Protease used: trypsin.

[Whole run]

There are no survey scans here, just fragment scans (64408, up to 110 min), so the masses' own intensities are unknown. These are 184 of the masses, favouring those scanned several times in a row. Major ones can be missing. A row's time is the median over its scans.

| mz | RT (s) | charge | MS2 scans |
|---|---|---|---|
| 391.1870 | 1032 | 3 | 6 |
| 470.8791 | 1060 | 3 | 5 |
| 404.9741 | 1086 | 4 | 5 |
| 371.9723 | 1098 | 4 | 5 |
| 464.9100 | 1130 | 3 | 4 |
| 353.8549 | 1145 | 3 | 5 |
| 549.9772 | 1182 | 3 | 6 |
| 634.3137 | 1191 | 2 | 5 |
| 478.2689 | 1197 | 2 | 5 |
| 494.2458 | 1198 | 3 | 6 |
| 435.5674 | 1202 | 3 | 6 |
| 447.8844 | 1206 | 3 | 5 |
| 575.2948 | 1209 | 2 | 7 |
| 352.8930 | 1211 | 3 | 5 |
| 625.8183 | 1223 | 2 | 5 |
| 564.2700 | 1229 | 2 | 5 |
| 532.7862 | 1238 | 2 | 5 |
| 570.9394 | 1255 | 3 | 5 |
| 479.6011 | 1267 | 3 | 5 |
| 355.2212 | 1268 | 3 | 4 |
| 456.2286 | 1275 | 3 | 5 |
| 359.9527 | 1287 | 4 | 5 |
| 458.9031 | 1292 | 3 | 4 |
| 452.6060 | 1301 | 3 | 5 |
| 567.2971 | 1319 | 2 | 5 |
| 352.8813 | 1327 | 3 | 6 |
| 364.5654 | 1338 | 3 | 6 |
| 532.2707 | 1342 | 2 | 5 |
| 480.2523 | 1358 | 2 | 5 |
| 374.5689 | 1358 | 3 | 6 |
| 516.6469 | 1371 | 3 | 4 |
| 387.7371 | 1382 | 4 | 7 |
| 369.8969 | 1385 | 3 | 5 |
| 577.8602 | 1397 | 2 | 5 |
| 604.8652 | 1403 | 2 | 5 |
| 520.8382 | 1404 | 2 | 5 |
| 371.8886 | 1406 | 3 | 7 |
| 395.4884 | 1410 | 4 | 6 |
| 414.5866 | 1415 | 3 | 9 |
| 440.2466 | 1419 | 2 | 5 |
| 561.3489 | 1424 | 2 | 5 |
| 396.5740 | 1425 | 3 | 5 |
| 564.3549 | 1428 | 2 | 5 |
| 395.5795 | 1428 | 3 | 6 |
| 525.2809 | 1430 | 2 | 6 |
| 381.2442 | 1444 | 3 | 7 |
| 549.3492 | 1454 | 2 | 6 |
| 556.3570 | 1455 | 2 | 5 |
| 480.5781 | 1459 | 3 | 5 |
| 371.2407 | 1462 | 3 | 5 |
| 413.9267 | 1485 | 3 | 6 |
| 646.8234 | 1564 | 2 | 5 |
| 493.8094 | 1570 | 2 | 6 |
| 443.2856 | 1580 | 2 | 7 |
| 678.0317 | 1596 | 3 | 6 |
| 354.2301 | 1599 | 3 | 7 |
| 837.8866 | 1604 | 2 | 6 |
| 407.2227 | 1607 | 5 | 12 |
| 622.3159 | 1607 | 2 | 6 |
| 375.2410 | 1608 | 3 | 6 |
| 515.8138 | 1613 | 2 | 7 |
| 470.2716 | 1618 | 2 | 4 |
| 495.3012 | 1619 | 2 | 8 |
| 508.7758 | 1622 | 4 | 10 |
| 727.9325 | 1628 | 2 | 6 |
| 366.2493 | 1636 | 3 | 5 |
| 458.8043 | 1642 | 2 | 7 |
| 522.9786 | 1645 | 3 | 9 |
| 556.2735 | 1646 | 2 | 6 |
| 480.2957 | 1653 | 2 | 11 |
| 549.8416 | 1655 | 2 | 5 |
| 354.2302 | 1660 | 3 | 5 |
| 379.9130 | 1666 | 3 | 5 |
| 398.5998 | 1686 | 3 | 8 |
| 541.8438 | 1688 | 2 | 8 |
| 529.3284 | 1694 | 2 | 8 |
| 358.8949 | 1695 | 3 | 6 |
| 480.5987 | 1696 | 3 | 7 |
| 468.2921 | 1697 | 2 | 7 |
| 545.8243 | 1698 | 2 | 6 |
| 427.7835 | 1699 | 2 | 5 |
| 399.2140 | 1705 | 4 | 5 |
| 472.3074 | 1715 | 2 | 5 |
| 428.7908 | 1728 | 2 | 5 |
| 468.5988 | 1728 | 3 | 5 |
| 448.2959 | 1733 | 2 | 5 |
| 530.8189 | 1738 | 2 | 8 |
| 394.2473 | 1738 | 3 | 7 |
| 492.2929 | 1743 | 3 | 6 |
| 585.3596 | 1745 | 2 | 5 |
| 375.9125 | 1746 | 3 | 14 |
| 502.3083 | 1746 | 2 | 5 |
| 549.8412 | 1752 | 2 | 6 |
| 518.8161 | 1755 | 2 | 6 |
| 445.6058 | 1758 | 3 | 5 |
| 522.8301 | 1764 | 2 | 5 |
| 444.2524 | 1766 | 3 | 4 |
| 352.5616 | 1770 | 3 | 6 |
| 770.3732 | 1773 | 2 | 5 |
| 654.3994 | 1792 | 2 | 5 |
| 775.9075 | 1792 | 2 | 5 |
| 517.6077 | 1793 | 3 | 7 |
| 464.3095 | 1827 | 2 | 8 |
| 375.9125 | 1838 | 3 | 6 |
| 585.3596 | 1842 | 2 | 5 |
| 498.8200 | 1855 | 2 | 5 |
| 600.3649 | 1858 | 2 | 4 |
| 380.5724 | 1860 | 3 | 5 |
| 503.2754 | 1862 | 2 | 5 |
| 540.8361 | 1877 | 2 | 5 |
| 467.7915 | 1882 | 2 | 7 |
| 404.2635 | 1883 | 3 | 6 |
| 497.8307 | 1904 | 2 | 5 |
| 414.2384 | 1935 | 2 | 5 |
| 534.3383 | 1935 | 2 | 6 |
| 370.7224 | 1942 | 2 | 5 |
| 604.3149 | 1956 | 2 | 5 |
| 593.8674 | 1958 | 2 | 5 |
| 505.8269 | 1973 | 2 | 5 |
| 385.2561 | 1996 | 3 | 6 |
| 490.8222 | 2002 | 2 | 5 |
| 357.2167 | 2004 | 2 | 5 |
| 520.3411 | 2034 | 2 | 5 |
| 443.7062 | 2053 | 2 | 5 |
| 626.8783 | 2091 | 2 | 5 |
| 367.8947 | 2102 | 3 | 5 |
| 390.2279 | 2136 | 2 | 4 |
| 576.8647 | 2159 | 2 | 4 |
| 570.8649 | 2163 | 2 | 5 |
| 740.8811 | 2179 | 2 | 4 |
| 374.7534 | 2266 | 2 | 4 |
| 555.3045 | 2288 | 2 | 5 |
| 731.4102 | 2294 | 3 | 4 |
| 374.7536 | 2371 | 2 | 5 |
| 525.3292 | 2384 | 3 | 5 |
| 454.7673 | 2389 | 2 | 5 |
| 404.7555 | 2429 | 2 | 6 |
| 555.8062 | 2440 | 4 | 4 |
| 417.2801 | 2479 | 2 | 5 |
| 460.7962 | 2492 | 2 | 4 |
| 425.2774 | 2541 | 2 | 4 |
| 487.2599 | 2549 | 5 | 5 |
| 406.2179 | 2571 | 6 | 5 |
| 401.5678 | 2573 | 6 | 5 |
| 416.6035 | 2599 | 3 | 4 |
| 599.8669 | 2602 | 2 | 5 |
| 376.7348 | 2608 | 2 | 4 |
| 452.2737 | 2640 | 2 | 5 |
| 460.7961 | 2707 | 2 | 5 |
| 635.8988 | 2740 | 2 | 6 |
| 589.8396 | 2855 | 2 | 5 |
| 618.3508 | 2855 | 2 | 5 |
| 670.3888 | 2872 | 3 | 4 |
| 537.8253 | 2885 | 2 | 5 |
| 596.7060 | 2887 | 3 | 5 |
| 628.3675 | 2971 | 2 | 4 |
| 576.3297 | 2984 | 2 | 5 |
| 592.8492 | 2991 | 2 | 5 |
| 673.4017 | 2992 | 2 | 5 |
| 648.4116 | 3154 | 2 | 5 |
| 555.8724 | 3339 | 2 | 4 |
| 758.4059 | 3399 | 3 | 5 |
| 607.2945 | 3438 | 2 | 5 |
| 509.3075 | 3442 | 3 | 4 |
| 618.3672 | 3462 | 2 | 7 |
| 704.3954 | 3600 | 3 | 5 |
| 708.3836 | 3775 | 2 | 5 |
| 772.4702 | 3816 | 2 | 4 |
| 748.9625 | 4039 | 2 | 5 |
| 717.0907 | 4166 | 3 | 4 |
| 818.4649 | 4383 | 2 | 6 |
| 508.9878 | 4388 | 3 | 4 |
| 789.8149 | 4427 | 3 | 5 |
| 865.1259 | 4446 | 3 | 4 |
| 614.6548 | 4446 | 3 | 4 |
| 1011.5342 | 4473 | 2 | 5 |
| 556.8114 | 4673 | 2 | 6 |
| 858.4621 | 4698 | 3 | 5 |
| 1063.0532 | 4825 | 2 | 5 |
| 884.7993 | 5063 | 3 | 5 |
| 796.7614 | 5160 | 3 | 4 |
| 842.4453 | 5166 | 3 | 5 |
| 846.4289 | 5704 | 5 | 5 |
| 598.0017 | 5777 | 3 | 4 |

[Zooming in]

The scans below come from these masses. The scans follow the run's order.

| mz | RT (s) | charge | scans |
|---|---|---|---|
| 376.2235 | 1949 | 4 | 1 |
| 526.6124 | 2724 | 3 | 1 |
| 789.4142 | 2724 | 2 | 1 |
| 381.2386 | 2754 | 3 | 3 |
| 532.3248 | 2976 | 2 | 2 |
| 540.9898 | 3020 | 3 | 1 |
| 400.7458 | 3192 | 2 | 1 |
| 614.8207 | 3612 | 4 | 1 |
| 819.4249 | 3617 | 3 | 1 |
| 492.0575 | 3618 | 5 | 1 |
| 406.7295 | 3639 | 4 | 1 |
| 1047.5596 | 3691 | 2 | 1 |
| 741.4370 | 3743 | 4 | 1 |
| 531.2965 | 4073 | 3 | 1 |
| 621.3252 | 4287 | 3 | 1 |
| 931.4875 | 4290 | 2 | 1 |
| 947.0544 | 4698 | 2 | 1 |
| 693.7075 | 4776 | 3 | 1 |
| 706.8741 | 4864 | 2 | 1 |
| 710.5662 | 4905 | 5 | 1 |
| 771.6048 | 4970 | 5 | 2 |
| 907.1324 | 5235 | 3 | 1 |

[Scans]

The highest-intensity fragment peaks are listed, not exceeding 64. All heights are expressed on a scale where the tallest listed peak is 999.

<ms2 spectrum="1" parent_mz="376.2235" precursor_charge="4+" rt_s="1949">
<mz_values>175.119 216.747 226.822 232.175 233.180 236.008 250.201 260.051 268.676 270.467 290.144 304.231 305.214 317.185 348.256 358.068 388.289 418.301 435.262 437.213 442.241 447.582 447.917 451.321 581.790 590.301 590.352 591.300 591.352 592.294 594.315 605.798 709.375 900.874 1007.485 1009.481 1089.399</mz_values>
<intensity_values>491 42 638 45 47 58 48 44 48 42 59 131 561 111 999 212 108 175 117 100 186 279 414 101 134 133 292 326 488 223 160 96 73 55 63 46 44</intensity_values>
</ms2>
Annotation: 305.214 intact tag; 175.119 y1; 435.262 y4++; 317.185 b3++; 437.213 y3; 290.144 y2
Proposed sequence: [TMTpro]-RGDK[TMTpro]FDR [0.80]; something else [0.20]

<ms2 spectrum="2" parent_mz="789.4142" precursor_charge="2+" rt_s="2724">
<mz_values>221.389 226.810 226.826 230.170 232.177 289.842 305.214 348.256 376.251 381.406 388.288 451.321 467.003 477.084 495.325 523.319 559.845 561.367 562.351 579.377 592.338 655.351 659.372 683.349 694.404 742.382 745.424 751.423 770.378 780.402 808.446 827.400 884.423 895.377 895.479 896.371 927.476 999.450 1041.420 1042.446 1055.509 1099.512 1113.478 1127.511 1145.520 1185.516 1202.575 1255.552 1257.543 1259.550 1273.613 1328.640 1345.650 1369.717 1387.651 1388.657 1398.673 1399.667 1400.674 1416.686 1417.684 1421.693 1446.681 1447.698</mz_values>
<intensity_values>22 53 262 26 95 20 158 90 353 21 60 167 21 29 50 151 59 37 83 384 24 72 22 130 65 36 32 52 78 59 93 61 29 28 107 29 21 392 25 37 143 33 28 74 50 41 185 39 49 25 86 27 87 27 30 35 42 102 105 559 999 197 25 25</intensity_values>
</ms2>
Annotation: 999.450 b7; 579.377 y2; 376.251 b1; 1202.575 y8; 451.321 y1; 305.214 intact tag; 523.319 b2; 1055.509 y7; 683.349 b3; 895.479 y6; 808.446 y5; 348.256 a1; 562.351 y2-NH3; 770.378 b4; 1127.511 b8; 655.351 a3; 694.404 y3; 827.400 b5; 780.402 p-H2O++; 751.423 y4; 495.325 a2; 561.367 y2-H2O; 742.382 a4; 1099.512 a8; 884.423 b6
Proposed sequence: [TMTpro]-AFC[Carbamidomethyl]SGGDQK[TMTpro] [0.99]

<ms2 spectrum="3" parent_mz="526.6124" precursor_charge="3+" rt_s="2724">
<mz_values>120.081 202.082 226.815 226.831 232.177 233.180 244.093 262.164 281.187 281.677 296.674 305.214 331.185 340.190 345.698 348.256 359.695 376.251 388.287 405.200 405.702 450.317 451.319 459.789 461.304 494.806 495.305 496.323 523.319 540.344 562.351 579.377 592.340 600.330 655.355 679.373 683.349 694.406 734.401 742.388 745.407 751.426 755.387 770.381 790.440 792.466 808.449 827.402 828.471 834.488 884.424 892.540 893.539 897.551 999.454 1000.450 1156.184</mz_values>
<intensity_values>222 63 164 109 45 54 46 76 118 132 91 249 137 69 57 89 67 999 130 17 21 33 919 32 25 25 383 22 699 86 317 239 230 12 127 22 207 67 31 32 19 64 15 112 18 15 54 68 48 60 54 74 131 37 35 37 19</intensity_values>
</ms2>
Same neutral mass as scan 2, at another charge and at about the same time. Shared peaks include that scan's b5, b6, b7, y1, y2, y3, y4 and y5.
Annotation: 376.251 b1; 451.319 y1; 523.319 b2; 562.351 y2-NH3; 305.214 intact tag; 579.377 y2; 120.081 Imm-F; 683.349 b3; 281.677 y2-NH3++; 655.355 a3; 770.381 b4; 348.256 a1; 827.402 b5; 694.406 y3; 751.426 y4; 202.082 internal SGG; 884.424 b6; 808.449 y5; 244.093 internal DQ; 1000.450 b7 iso1; 999.454 b7; 742.388 a4; 734.401 y4-NH3; 790.440 y5-H2O
Proposed sequence: [TMTpro]-AFC[Carbamidomethyl]SGGDQK[TMTpro] [0.99]

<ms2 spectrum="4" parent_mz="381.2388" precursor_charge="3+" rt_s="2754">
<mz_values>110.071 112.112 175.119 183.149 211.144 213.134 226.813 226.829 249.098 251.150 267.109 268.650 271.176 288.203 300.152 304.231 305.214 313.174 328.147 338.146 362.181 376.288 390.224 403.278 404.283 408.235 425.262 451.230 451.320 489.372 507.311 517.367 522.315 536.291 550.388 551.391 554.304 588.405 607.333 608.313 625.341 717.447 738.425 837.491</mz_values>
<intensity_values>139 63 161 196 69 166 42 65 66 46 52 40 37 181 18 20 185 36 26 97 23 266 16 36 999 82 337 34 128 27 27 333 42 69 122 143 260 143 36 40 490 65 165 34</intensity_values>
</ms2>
Annotation: 404.283 b1; 625.341 y5; 425.262 y3; 517.367 b2; 376.288 a1; 554.304 y4; 305.214 intact tag; 288.203 y2; 213.134 y3++; 738.425 y6; 175.119 y1; 588.405 b3; 110.071 Imm-H; 338.146 internal AEH; 408.235 y3-NH3; 536.291 y4-H2O; 249.098 internal EH-H2O; 717.447 b4; 267.109 internal EH; 251.150 internal HL; 268.650 y4-H2O++; 608.313 y5-NH3; 271.176 y2-NH3; 607.333 y5-H2O; 313.174 y5++; 451.230 internal IAEH; 489.372 a2
Proposed sequence: [TMTpro]-VIAEHLR [0.99]

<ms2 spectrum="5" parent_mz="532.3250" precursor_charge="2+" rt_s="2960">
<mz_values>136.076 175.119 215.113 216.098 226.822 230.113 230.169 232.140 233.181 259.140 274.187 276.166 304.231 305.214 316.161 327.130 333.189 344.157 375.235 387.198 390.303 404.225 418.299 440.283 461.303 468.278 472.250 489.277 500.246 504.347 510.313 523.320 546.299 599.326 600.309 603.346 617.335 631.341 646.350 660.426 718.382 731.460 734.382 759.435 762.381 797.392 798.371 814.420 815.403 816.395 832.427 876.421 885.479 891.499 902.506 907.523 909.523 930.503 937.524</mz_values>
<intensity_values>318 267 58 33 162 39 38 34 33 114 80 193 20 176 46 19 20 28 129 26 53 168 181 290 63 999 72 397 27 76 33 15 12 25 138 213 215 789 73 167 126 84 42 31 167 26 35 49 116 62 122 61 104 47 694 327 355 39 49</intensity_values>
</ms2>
Annotation: 175.119 y1; 418.299 b1; 305.214 intact tag; 404.225 y4; 660.426 b3; 731.460 b4; 646.350 y6; 215.113 y2-NH3; 390.303 a1; 316.161 y3-NH3; 232.140 y2; 387.198 y4-NH3; 333.189 y3; 523.320 p-H2O++
Proposed sequence: [TMTpro]-LIEATGR [0.70]; something else [0.30]
Looks chimeric with: [TMTpro]-YYMNTQNVTR, 3+, precursor 531.94. Ions: 276.166 y2; 375.235 y3; 489.277 y4; 617.335 y5; 631.341 b2; 718.382 y6; 762.381 b3; 832.427 y7; 876.421 b4

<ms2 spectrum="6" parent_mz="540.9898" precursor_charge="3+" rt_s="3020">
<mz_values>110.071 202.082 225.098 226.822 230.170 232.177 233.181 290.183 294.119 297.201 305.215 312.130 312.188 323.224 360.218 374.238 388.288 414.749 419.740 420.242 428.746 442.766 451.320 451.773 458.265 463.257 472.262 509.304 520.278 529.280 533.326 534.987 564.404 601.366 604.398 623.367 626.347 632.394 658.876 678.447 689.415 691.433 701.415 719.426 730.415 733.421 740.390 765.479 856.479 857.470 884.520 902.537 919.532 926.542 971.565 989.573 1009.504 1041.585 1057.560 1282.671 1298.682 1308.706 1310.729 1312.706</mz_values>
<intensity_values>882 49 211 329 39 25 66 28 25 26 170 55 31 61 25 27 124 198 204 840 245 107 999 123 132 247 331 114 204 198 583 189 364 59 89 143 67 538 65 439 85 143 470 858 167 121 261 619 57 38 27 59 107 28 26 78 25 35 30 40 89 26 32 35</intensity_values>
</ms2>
Annotation: 451.320 y1; 110.071 Imm-H; 719.426 b4; 420.242 b1; 765.479 y4; 533.326 b2; 632.394 b3; 701.415 b4-H2O; 678.447 y3; 564.404 y2; 472.262 b6++; 463.257 b6-H2O++; 428.746 b5++; 225.098 internal SH; 419.740 b5-H2O++; 520.278 b7-H2O++; 529.280 b7++; 534.987 p-H2O+++; 305.215 intact tag; 691.433 a4; 451.773 y5++; 442.766 y5-H2O++; 604.398 a3; 989.573 y6; 902.537 y5; 601.366 y8++; 856.479 b5; 312.130 internal SHS; 202.082 internal SN; 1057.560 b7; 884.520 y5-H2O; 374.238 y4-H2O++; 971.565 y6-H2O; 294.119 internal SHS-H2O
Proposed sequence: [TMTpro]-N[Deamidated]LVSHSNIK[TMTpro] [0.99]

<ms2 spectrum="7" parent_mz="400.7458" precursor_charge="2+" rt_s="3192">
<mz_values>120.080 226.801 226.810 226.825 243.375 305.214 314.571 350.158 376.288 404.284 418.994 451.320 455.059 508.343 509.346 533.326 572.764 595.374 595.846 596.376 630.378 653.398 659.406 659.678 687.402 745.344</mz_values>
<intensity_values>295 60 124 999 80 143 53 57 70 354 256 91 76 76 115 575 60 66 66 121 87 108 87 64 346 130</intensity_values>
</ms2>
Annotation: -
Proposed sequence: unassigned

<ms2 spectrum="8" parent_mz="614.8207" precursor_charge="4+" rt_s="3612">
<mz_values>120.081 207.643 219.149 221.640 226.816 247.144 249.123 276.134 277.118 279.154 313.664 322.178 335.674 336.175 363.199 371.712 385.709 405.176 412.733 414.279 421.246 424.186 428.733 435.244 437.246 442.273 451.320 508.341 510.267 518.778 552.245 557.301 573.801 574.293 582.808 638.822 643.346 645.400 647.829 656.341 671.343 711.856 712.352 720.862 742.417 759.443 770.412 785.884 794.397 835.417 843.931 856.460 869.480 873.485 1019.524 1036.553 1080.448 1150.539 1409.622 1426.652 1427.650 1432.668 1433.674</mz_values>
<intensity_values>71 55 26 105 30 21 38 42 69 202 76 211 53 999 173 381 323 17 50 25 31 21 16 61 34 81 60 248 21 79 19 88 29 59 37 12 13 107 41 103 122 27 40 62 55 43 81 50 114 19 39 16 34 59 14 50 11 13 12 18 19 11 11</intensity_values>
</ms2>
Annotation: 336.175 b3++; 371.712 y4-NH3++; 385.709 b4++; 508.341 y2; 279.154 b2++; 671.343 b3; 794.397 y10++; 645.400 y3; 221.640 b1++; 656.341 y8++; 557.301 b2; 442.273 b1; 770.412 b4; 518.778 y6++; 120.081 Imm-F; 277.118 internal FE; 720.862 y9++; 435.244 b5++; 451.320 y1; 574.293 y7-NH3++; 873.485 y5; 742.417 y4-NH3; 785.884 y10-NH3++; 1036.553 y6; 759.443 y4; 276.134 internal FQ; 647.829 y8-NH3++; 712.352 y9-NH3++; 843.931 y11++; 249.123 internal FE-CO; 582.808 y7++; 869.480 b5; 437.246 y5++; 711.856 y9-H2O++; 219.149 internal VF-CO; 414.279 a1; 510.267 y6-NH3++; 247.144 internal VF; 424.186 internal FEF; 835.417 y11-NH3++; 552.245 internal FEFQ; 405.176 internal EFQ; 856.460 y5-NH3; 428.733 y5-NH3++; 1019.524 y6-NH3; 643.346 a3
Proposed sequence: [TMTpro]-HDNVVFEFQYNNHGK[TMTpro] [0.99]

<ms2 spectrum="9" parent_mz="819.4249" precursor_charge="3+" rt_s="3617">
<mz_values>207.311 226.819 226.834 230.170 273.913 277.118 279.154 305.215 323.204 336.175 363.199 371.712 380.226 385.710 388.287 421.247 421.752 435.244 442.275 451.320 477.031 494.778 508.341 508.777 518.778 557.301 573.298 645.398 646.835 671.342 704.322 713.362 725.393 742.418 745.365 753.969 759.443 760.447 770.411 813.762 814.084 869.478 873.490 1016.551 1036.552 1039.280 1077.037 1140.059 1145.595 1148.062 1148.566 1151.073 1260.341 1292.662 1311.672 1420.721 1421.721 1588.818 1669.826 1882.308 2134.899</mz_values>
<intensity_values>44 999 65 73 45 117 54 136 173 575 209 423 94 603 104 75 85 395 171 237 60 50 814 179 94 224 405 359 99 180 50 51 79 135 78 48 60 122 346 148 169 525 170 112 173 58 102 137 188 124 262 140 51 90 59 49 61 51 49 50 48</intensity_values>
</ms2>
The same neutral mass as scan 8, in a different charge state and at about the same time. Recurring here: that scan's b5++, y1, y2, y3, y4, y5, y6 and y6++.
Annotation: 508.341 y2; 385.710 b4++; 336.175 b3++; 869.478 b5; 371.712 y4-NH3++; 573.298 b7++; 435.244 b5++; 645.398 y3; 770.411 b4; 451.320 y1; 557.301 b2; 1145.595 b7; 671.342 b3; 508.777 b6++; 323.204 y3++; 1036.552 y6; 442.275 b1; 873.490 y5; 305.215 intact tag; 742.418 y4-NH3; 277.118 internal FE; 1016.551 b6; 646.835 b8++; 518.778 y6++; 380.226 y4++; 1292.662 b8; 1421.721 b9 iso1; 759.443 y4; 1311.672 y8; 279.154 b2++; 1669.826 y11-NH3; 1420.721 b9
Proposed sequence: [TMTpro]-HDNVVFEFQYNNHGK[TMTpro] [0.99]

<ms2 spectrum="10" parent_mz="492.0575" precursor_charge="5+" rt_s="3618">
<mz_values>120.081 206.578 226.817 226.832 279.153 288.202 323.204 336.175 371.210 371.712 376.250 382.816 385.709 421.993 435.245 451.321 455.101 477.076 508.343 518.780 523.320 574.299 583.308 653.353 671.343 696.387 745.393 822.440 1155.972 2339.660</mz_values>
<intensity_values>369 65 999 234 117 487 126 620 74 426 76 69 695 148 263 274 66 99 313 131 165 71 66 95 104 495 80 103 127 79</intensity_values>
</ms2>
The same neutral mass as scan 9, in a different charge state and at about the same time. Shared peaks include that scan's b3, b3++, b4++, b5++, y1, y2, y3++ and y6++.
Annotation: 385.709 b4++; 336.175 b3++; 371.712 y4-NH3++; 120.081 Imm-F; 508.343 y2; 451.321 y1; 435.245 b5++; 518.780 y6++; 323.204 y3++; 279.153 b2++; 671.343 b3; 574.299 y7-NH3++
Proposed sequence: [TMTpro]-HDNVVFEFQYNNHGK[TMTpro] [0.99]

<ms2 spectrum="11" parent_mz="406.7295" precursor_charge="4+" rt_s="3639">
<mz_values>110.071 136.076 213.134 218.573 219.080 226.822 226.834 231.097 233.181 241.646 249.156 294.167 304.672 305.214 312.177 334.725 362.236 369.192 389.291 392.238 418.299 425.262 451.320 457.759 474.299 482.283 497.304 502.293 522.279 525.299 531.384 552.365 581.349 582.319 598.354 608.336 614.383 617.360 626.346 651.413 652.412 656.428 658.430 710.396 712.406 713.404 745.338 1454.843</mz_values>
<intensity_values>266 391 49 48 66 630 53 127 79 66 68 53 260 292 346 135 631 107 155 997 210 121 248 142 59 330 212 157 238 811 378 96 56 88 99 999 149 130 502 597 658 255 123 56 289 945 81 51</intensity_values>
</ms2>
Annotation: 392.238 b4++; 531.384 b2; 312.177 y2; 482.283 y4; 305.214 intact tag; 110.071 Imm-H; 522.279 b6++; 418.299 b1; 457.759 b5++; 334.725 b3++; 425.262 y3; 241.646 y4++; 581.349 y5; 710.396 y6; 294.167 y2-H2O; 213.134 y3++
Proposed sequence: [TMTpro]-LLHDMEVGIHR [0.50]; [TMTpro]-LIHDMEVGIHR [0.50]

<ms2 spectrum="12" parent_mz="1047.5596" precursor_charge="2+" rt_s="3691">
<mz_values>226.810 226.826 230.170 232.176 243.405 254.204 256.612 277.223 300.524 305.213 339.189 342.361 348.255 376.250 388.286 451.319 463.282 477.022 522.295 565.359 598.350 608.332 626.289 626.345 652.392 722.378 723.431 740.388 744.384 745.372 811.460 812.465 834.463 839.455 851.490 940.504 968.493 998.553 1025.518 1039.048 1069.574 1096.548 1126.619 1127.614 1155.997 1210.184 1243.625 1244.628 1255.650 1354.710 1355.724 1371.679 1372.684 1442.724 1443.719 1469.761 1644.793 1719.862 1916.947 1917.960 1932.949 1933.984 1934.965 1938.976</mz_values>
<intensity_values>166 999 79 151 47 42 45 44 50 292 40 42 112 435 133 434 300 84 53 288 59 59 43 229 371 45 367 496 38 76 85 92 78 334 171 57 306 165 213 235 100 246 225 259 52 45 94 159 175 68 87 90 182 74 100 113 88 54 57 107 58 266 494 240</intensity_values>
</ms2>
Annotation: 740.388 b4; 376.250 b1; 451.319 y1; 652.392 y3; 723.431 y4; 839.455 b5; 968.493 b6; 463.282 b2; 305.213 intact tag; 565.359 y2; 1127.614 y8 iso1; 1096.548 b8; 1039.048 p-NH3++; 626.345 b3; 1126.619 y8; 1025.518 b7; 1255.650 y9; 851.490 y5; 998.553 y6; 348.255 a1; 1443.719 b11 iso1; 1243.625 b9; 1371.679 b10; 1355.724 y10 iso1; 811.460 a5; 834.463 y5-NH3; 1442.724 b11; 1354.710 y10; 598.350 a3; 608.332 b3-H2O; 940.504 a6; 722.378 b4-H2O
Proposed sequence: [TMTpro]-ASYNVEGAFQASNK[TMTpro] [0.99]

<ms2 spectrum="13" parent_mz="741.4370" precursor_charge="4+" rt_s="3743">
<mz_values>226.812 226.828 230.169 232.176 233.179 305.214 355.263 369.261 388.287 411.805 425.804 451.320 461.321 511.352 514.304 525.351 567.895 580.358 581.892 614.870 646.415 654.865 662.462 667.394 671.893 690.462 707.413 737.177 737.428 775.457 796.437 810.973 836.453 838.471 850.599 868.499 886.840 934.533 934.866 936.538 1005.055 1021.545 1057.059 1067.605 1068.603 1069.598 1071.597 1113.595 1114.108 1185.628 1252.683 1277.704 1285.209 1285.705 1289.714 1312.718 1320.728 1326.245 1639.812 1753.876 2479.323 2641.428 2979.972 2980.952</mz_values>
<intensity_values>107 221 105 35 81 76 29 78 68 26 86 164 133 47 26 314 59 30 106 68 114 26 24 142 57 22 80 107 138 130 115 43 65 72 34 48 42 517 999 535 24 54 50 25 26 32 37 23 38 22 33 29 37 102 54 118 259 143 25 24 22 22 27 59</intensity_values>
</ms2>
Annotation: 525.351 b4++; 451.320 y1; 667.394 y3; 737.428 p-NH3++++ iso1; 461.321 b3++; 775.457 b8++; 796.437 y4; 646.415 b6++; 737.177 p-NH3++++; 581.892 b5++; 425.804 b2++; 707.413 y7++; 369.261 b1++; 305.214 intact tag; 614.870 y5++; 836.453 y9++; 671.893 y6++; 1021.545 y12++; 1057.059 y13++; 810.973 b9++; 850.599 b2; 580.358 y2
Proposed sequence: [TMTpro]-K[TMTpro]IAQIEEEANK[TMTpro]ESEK[TMTpro] [0.99]

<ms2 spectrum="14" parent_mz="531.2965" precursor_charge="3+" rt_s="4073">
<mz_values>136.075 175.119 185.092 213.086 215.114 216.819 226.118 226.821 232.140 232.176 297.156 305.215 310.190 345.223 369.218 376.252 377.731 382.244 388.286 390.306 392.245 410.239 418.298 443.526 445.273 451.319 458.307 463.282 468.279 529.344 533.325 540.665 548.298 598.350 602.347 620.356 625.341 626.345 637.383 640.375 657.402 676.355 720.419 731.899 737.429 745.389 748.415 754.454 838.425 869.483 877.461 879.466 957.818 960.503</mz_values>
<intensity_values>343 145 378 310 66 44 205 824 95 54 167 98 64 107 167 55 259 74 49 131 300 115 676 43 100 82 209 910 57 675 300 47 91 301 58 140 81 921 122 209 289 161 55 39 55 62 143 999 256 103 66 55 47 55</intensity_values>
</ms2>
Annotation: 754.454 y7; 626.345 b3; 463.282 b2; 529.344 y5; 185.092 internal PD-CO; 136.075 Imm-Y; 213.086 internal PD; 598.350 a3; 392.245 b1; 657.402 y6; 377.731 y7++; 838.425 b5; 458.307 y4; 640.375 y6-NH3; 226.118 internal PQ; 369.218 y7-NH3++; 297.156 internal PQA; 175.119 y1; 410.239 internal PQAL; 345.223 y3; 869.483 y8; 445.273 b2-H2O; 305.215 intact tag; 232.140 y2; 215.114 y2-NH3; 737.429 y7-NH3
Proposed sequence: [TMTpro]-SAYPDPQALIGR [0.99]

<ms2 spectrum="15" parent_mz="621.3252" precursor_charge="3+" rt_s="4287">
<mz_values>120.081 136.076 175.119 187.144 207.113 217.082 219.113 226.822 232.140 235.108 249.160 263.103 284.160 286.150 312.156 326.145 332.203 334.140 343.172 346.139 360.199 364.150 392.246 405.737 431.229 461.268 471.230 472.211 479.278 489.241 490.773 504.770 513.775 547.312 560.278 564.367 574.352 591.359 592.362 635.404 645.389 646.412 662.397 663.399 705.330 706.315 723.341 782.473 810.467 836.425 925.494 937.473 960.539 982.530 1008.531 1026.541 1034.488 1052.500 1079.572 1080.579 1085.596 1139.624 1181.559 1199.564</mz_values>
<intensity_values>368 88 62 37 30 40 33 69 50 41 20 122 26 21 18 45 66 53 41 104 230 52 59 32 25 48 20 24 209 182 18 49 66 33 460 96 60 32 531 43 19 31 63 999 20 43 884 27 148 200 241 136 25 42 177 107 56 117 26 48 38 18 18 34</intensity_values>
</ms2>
Annotation: 663.399 b4; 723.341 y6; 592.362 b3; 560.278 y5; 120.081 Imm-F; 925.494 b6; 360.199 y3; 479.278 b2; 836.425 y7; 489.241 y4; 1008.531 b7-H2O; 810.467 b5; 937.473 y8; 263.103 internal FD; 1052.500 y9; 1026.541 b7; 346.139 internal FDT-H2O; 564.367 a3; 136.076 Imm-Y; 175.119 y1; 574.352 b3-H2O; 392.246 b1; 1034.488 y9-H2O; 334.140 internal AFD; 364.150 internal FDT; 461.268 b2-H2O; 635.404 a4; 706.315 y6-NH3; 343.172 y3-NH3; 235.108 internal YA; 217.082 internal DT; 1199.564 y10; 219.113 internal AF; 207.113 internal YA-CO; 782.473 a5; 472.211 y4-NH3; 286.150 y2-NH3; 705.330 y6-H2O; 471.230 y4-H2O; 645.389 b4-H2O; 1139.624 b8; 1181.559 y10-H2O
Proposed sequence: [TMTpro]-SSLAFDTLYAEGQR [0.99]

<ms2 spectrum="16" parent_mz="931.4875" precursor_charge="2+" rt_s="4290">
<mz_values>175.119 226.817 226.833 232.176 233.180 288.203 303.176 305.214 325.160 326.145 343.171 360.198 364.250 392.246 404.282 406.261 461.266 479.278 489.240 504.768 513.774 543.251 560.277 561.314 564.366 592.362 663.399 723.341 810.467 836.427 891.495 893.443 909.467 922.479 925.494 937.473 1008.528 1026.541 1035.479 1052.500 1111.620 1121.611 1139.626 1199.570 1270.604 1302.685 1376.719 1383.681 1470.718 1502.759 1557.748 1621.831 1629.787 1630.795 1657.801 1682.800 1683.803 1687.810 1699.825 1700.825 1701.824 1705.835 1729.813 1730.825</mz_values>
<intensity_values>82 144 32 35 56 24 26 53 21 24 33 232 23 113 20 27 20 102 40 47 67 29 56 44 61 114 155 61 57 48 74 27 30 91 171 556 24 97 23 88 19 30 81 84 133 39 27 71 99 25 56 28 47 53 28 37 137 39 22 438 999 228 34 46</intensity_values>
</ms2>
Same neutral mass as scan 15, at another charge and at about the same time. Shared peaks include that scan's y3, y4, y5, y6, y7, y8, y9 and y10.
Annotation: 937.473 y8; 360.198 y3; 925.494 b6; 663.399 b4; 1270.604 y11; 592.362 b3; 392.246 b1; 479.278 b2; 1470.718 y13; 1026.541 b7; 922.479 p-H2O++; 1052.500 y9; 1199.570 y10; 175.119 y1; 1139.626 b8; 1383.681 y12; 564.366 a3; 723.341 y6; 810.467 b5; 560.277 y5; 305.214 intact tag; 836.427 y7; 489.240 y4; 1302.685 b9; 343.171 y3-NH3; 1121.611 b8-H2O; 543.251 y5-NH3; 303.176 y2; 1502.759 b11; 1008.528 b7-H2O; 364.250 a1; 1035.479 y9-NH3; 461.266 b2-H2O
Proposed sequence: [TMTpro]-SSLAFDTLYAEGQR [0.99]

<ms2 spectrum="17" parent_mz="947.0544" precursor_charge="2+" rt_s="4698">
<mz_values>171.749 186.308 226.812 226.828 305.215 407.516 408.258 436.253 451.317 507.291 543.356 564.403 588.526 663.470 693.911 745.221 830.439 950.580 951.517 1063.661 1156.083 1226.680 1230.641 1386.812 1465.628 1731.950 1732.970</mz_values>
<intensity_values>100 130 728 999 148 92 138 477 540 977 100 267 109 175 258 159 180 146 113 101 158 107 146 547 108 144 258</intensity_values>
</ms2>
Annotation: 507.291 b2; 1386.812 y10; 451.317 y1; 436.253 b1; 564.403 y2; 693.911 y10++; 830.439 b5; 663.470 y3; 305.215 intact tag; 1230.641 b9; 950.580 y6; 408.258 a1; 1063.661 y7
Proposed sequence: [TMTpro]-MAPPQ[Deamidated]ISAEVLK[TMTpro] [0.95]

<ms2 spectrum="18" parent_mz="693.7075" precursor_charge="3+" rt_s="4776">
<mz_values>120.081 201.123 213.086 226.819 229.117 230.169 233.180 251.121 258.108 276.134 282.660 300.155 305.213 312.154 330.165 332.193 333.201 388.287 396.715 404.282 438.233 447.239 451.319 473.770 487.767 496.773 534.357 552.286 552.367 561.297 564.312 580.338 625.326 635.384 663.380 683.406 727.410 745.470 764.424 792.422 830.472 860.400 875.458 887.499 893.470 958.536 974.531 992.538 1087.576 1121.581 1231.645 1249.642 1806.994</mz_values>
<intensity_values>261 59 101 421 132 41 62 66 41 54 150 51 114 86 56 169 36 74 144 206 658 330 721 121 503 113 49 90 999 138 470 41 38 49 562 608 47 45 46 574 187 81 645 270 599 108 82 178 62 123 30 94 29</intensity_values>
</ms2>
Annotation: 552.367 y2; 451.319 y1; 875.458 b5-H2O; 683.406 y3; 893.470 b5; 792.422 b4; 663.380 b3; 564.312 b2; 887.499 y5; 120.081 Imm-F; 404.282 b1; 830.472 y4; 992.538 b6; 229.117 internal VE; 1121.581 b7; 305.213 intact tag; 958.536 y6; 1249.642 b9; 312.154 internal VET-H2O; 974.531 b6-H2O; 1087.576 y7; 201.123 internal TV; 330.165 internal VET; 276.134 internal AGF; 300.155 internal VEA; 534.357 y2-H2O; 635.384 a3; 764.424 a4; 258.108 internal EAG; 333.201 y3-H2O++
Proposed sequence: [TMTpro]-VC[Carbamidomethyl]VETVEAGFMTK[TMTpro] [0.99]

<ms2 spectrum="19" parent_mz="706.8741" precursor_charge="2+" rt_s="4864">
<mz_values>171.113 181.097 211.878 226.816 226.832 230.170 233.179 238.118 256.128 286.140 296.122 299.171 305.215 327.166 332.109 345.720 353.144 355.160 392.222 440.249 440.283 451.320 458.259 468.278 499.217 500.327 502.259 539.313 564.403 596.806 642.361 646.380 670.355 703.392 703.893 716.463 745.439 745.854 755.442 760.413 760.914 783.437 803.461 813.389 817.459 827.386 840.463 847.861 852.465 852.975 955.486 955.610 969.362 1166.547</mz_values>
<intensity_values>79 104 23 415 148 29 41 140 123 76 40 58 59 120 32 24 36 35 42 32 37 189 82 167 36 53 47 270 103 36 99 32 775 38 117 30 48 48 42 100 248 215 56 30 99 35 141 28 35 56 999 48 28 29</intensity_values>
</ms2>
Annotation: 955.486 b6; 670.355 b3; 539.313 b2; 783.437 b4; 468.278 b1; 840.463 b5; 238.118 internal PTG-H2O; 256.128 internal PTG; 327.166 internal PTGA; 642.361 a3; 458.259 y5; 171.113 internal IG; 286.140 internal IGD; 305.215 intact tag; 755.442 a4; 440.283 a1; 440.249 y5-H2O
Proposed sequence: [TMTpro]-YAMIGDPTGAL [0.99]

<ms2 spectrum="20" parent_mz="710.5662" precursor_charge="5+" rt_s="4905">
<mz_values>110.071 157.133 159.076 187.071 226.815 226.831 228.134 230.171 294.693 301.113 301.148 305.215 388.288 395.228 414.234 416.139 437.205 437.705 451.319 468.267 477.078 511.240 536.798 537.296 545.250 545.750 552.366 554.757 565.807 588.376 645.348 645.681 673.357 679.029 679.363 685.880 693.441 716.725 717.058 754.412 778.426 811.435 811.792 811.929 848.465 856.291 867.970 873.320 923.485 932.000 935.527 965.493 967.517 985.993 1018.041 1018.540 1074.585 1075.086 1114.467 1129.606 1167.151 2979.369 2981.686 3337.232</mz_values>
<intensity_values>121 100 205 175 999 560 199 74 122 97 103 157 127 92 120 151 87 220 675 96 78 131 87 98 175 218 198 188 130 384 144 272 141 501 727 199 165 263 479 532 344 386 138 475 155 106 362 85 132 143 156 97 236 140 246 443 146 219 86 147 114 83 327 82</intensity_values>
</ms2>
Annotation: 679.363 y15+++ iso1; 451.319 y1; 754.412 y10++; 679.029 y15+++; 717.058 y16+++ iso1; 811.929 y11++ iso1; 1018.540 y15++ iso1; 811.435 y11++; 588.376 y2; 867.970 y12++; 645.681 y14+++ iso1; 716.725 y16+++; 1018.041 y15++; 967.517 y14++; 1075.086 y16++ iso1; 159.076 a2; 228.134 internal VQ; 685.880 y9++; 187.071 b2; 305.215 intact tag; 935.527 y5; 416.139 b4; 1129.606 y7; 1074.585 y16++; 645.348 y14+++; 932.000 y13++; 673.357 y28^5; 923.485 y13-NH3++; 294.693 y2++; 110.071 Imm-H; 414.234 internal LTAQ; 301.148 internal TAQ; 537.296 y6++ iso1; 301.113 b3; 468.267 y5++; 536.798 y6++; 873.320 b9-H2O
Proposed sequence: DANDTGSTEVQVALLTAQINHLQGHFAEHK[TMTpro] [0.99]

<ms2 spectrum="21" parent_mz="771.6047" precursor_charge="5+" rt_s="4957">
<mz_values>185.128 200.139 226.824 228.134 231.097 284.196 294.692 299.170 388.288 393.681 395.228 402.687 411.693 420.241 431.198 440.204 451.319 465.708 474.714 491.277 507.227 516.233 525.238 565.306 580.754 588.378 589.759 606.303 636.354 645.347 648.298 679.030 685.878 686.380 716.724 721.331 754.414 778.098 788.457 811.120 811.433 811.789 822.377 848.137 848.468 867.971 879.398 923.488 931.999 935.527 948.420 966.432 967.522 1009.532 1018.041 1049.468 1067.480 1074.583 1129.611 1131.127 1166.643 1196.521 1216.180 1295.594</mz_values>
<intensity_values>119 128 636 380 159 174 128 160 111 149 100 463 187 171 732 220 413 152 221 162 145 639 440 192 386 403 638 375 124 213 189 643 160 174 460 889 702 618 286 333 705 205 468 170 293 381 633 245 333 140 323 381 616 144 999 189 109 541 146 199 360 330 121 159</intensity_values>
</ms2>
Compared with scan 20, the neutral mass is about 305.19 Da heavier. Shared peaks include that scan's y12++, y13++, y14++, y14+++, y15++, y15+++, y16++ and y16+++. Shifted by that mass: scan 20's b3 to 606.303, b4 to 721.331.
Annotation: 1018.041 y15++; 721.331 b4; 811.433 y11++; 754.414 y10++; 679.030 y15+++; 879.398 b6; 778.098 y18+++; 967.522 y14++; 1074.583 y16++; 822.377 b5; 716.724 y16+++; 451.319 y1; 588.378 y2; 867.971 y12++; 966.432 b7; 228.134 internal VQ; 606.303 b3; 1166.643 y18++; 811.120 y19+++; 931.999 y13++; 1196.521 b9; 948.420 b7-H2O; 788.457 y4; 923.488 y13-NH3++; 645.347 y14+++; 1131.127 y17++; 565.306 y7++; 1049.468 b8-H2O; 284.196 internal VAL; 686.380 y9++ iso1; 420.241 b1; 491.277 b2; 299.170 internal QVA; 685.878 y9++; 231.097 internal TE; 1295.594 b10; 1129.611 y7; 1009.532 y15-NH3++; 935.527 y5; 200.139 internal VQ-CO; 294.692 y2++; 1216.180 y19++; 185.128 internal AL; 1067.480 b8
Proposed sequence: [TMTpro]-DAN[Deamidated]DTGSTEVQVALLTAQINHLQGHFAEHK[TMTpro] [0.99]

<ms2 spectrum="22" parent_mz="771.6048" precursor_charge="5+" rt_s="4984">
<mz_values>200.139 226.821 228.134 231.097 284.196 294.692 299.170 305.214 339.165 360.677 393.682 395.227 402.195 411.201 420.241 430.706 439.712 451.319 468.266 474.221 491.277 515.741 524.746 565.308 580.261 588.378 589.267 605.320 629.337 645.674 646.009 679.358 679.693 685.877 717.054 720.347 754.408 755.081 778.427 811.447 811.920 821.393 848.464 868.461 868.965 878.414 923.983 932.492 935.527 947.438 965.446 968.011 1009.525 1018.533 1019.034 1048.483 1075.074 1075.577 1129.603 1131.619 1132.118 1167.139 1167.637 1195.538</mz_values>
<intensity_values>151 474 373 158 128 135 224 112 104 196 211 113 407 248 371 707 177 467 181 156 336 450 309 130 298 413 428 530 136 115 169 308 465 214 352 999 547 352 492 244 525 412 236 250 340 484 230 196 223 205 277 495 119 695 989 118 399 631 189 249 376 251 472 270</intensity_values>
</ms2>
Same precursor as scan 21 and at about the same time. A modification may sit on another residue here, which would move the fragments between the two sites. Shared peaks include that scan's y1, y2, y2++, y5, y7, y7++, y9++ and y10++.
Annotation: 720.347 b4; 1019.034 y15++ iso1; 1018.533 y15++; 1075.577 y16++ iso1; 754.408 y10++; 605.320 b3; 811.920 y11++; 968.011 y14++; 778.427 y18+++; 878.414 b6; 1167.637 y18++ iso1; 451.319 y1; 679.693 y15+++ iso1; 588.378 y2; 821.393 b5; 1075.074 y16++; 1132.118 y17++ iso1; 228.134 internal VQ; 420.241 b1; 717.054 y16+++; 868.965 y12++ iso1; 491.277 b2; 679.358 y15+++; 965.446 b7; 1195.538 b9; 1167.139 y18++; 868.461 y12++; 1131.619 y17++; 811.447 y19+++; 923.983 y13-NH3++; 299.170 internal QVA; 935.527 y5; 685.877 y9++; 947.438 b7-H2O; 932.492 y13++; 1129.603 y7; 468.266 y5++; 646.009 y14+++ iso1; 231.097 internal TE; 200.139 internal VQ-CO; 629.337 y8++; 294.692 y2++; 565.308 y7++; 284.196 internal VAL; 1009.525 y15-H2O++; 1048.483 b8-H2O; 645.674 y14+++; 305.214 intact tag
Proposed sequence: [TMTpro]-DANDTGSTEVQVALLTAQIN[Deamidated]HLQGHFAEHK[TMTpro] [0.95]

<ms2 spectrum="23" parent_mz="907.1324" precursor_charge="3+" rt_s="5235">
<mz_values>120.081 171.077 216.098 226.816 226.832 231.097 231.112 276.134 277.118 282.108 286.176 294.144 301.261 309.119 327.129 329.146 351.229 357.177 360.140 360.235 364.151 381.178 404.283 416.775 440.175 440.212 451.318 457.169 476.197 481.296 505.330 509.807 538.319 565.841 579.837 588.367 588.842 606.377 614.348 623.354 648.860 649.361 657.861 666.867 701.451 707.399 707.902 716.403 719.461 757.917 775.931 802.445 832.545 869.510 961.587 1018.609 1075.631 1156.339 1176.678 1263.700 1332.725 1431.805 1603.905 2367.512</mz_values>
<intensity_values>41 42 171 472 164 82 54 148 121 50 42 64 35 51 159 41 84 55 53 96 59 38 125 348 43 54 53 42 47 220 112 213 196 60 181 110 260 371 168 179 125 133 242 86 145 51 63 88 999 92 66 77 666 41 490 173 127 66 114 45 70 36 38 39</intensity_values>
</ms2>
Annotation: 719.461 b4; 832.545 b5; 961.587 b6; 606.377 b3; 1018.609 b7; 216.098 internal SQ; 276.134 y2-H2O; 701.451 b4-H2O; 1075.631 b8; 404.283 b1; 277.118 y2-NH3; 1176.678 b9; 505.330 b2; 588.367 b3-H2O; 231.097 internal TE; 1332.725 b11-H2O; 294.144 y2; 364.151 y3-NH3; 357.177 internal IQ[Deamidated]GG; 360.140 internal TEE; 1263.700 b10; 286.176 internal TAL; 120.081 Imm-F; 381.178 y3; 1431.805 b12-H2O
Proposed sequence: [TMTpro]-VTTIIQ[Deamidated]GGTSSVTALTGSTEESQF [0.99]

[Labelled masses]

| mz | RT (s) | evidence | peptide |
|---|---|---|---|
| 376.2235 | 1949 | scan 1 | [TMTpro]-RGDK[TMTpro]FDR (uncertain) |
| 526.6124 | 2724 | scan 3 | [TMTpro]-AFC[Carbamidomethyl]SGGDQK[TMTpro] |
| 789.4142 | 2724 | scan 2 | [TMTpro]-AFC[Carbamidomethyl]SGGDQK[TMTpro] |
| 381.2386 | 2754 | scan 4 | [TMTpro]-VIAEHLR |
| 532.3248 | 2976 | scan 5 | [TMTpro]-LIEATGR (uncertain) |
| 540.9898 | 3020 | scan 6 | [TMTpro]-N[Deamidated]LVSHSNIK[TMTpro] |
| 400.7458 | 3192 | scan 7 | unknown |
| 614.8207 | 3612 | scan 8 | [TMTpro]-HDNVVFEFQYNNHGK[TMTpro] |
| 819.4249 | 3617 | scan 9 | [TMTpro]-HDNVVFEFQYNNHGK[TMTpro] |
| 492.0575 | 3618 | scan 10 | [TMTpro]-HDNVVFEFQYNNHGK[TMTpro] |
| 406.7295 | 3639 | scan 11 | [TMTpro]-LLHDMEVGIHR (I or L uncertain) |
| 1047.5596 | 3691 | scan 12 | [TMTpro]-ASYNVEGAFQASNK[TMTpro] |
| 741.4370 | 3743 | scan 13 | [TMTpro]-K[TMTpro]IAQIEEEANK[TMTpro]ESEK[TMTpro] |
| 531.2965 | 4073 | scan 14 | [TMTpro]-SAYPDPQALIGR |
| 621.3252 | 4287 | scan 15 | [TMTpro]-SSLAFDTLYAEGQR |
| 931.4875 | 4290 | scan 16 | [TMTpro]-SSLAFDTLYAEGQR |
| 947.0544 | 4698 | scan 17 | [TMTpro]-MAPPQ[Deamidated]ISAEVLK[TMTpro] |
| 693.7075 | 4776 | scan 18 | [TMTpro]-VC[Carbamidomethyl]VETVEAGFMTK[TMTpro] |
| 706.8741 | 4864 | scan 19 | [TMTpro]-YAMIGDPTGAL |
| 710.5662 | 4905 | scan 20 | DANDTGSTEVQVALLTAQINHLQGHFAEHK[TMTpro] |
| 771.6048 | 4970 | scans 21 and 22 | [TMTpro]-DAN[Deamidated]DTGSTEVQVALLTAQINHLQGHFAEHK[TMTpro] |
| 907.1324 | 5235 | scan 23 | [TMTpro]-VTTIIQ[Deamidated]GGTSSVTALTGSTEESQF |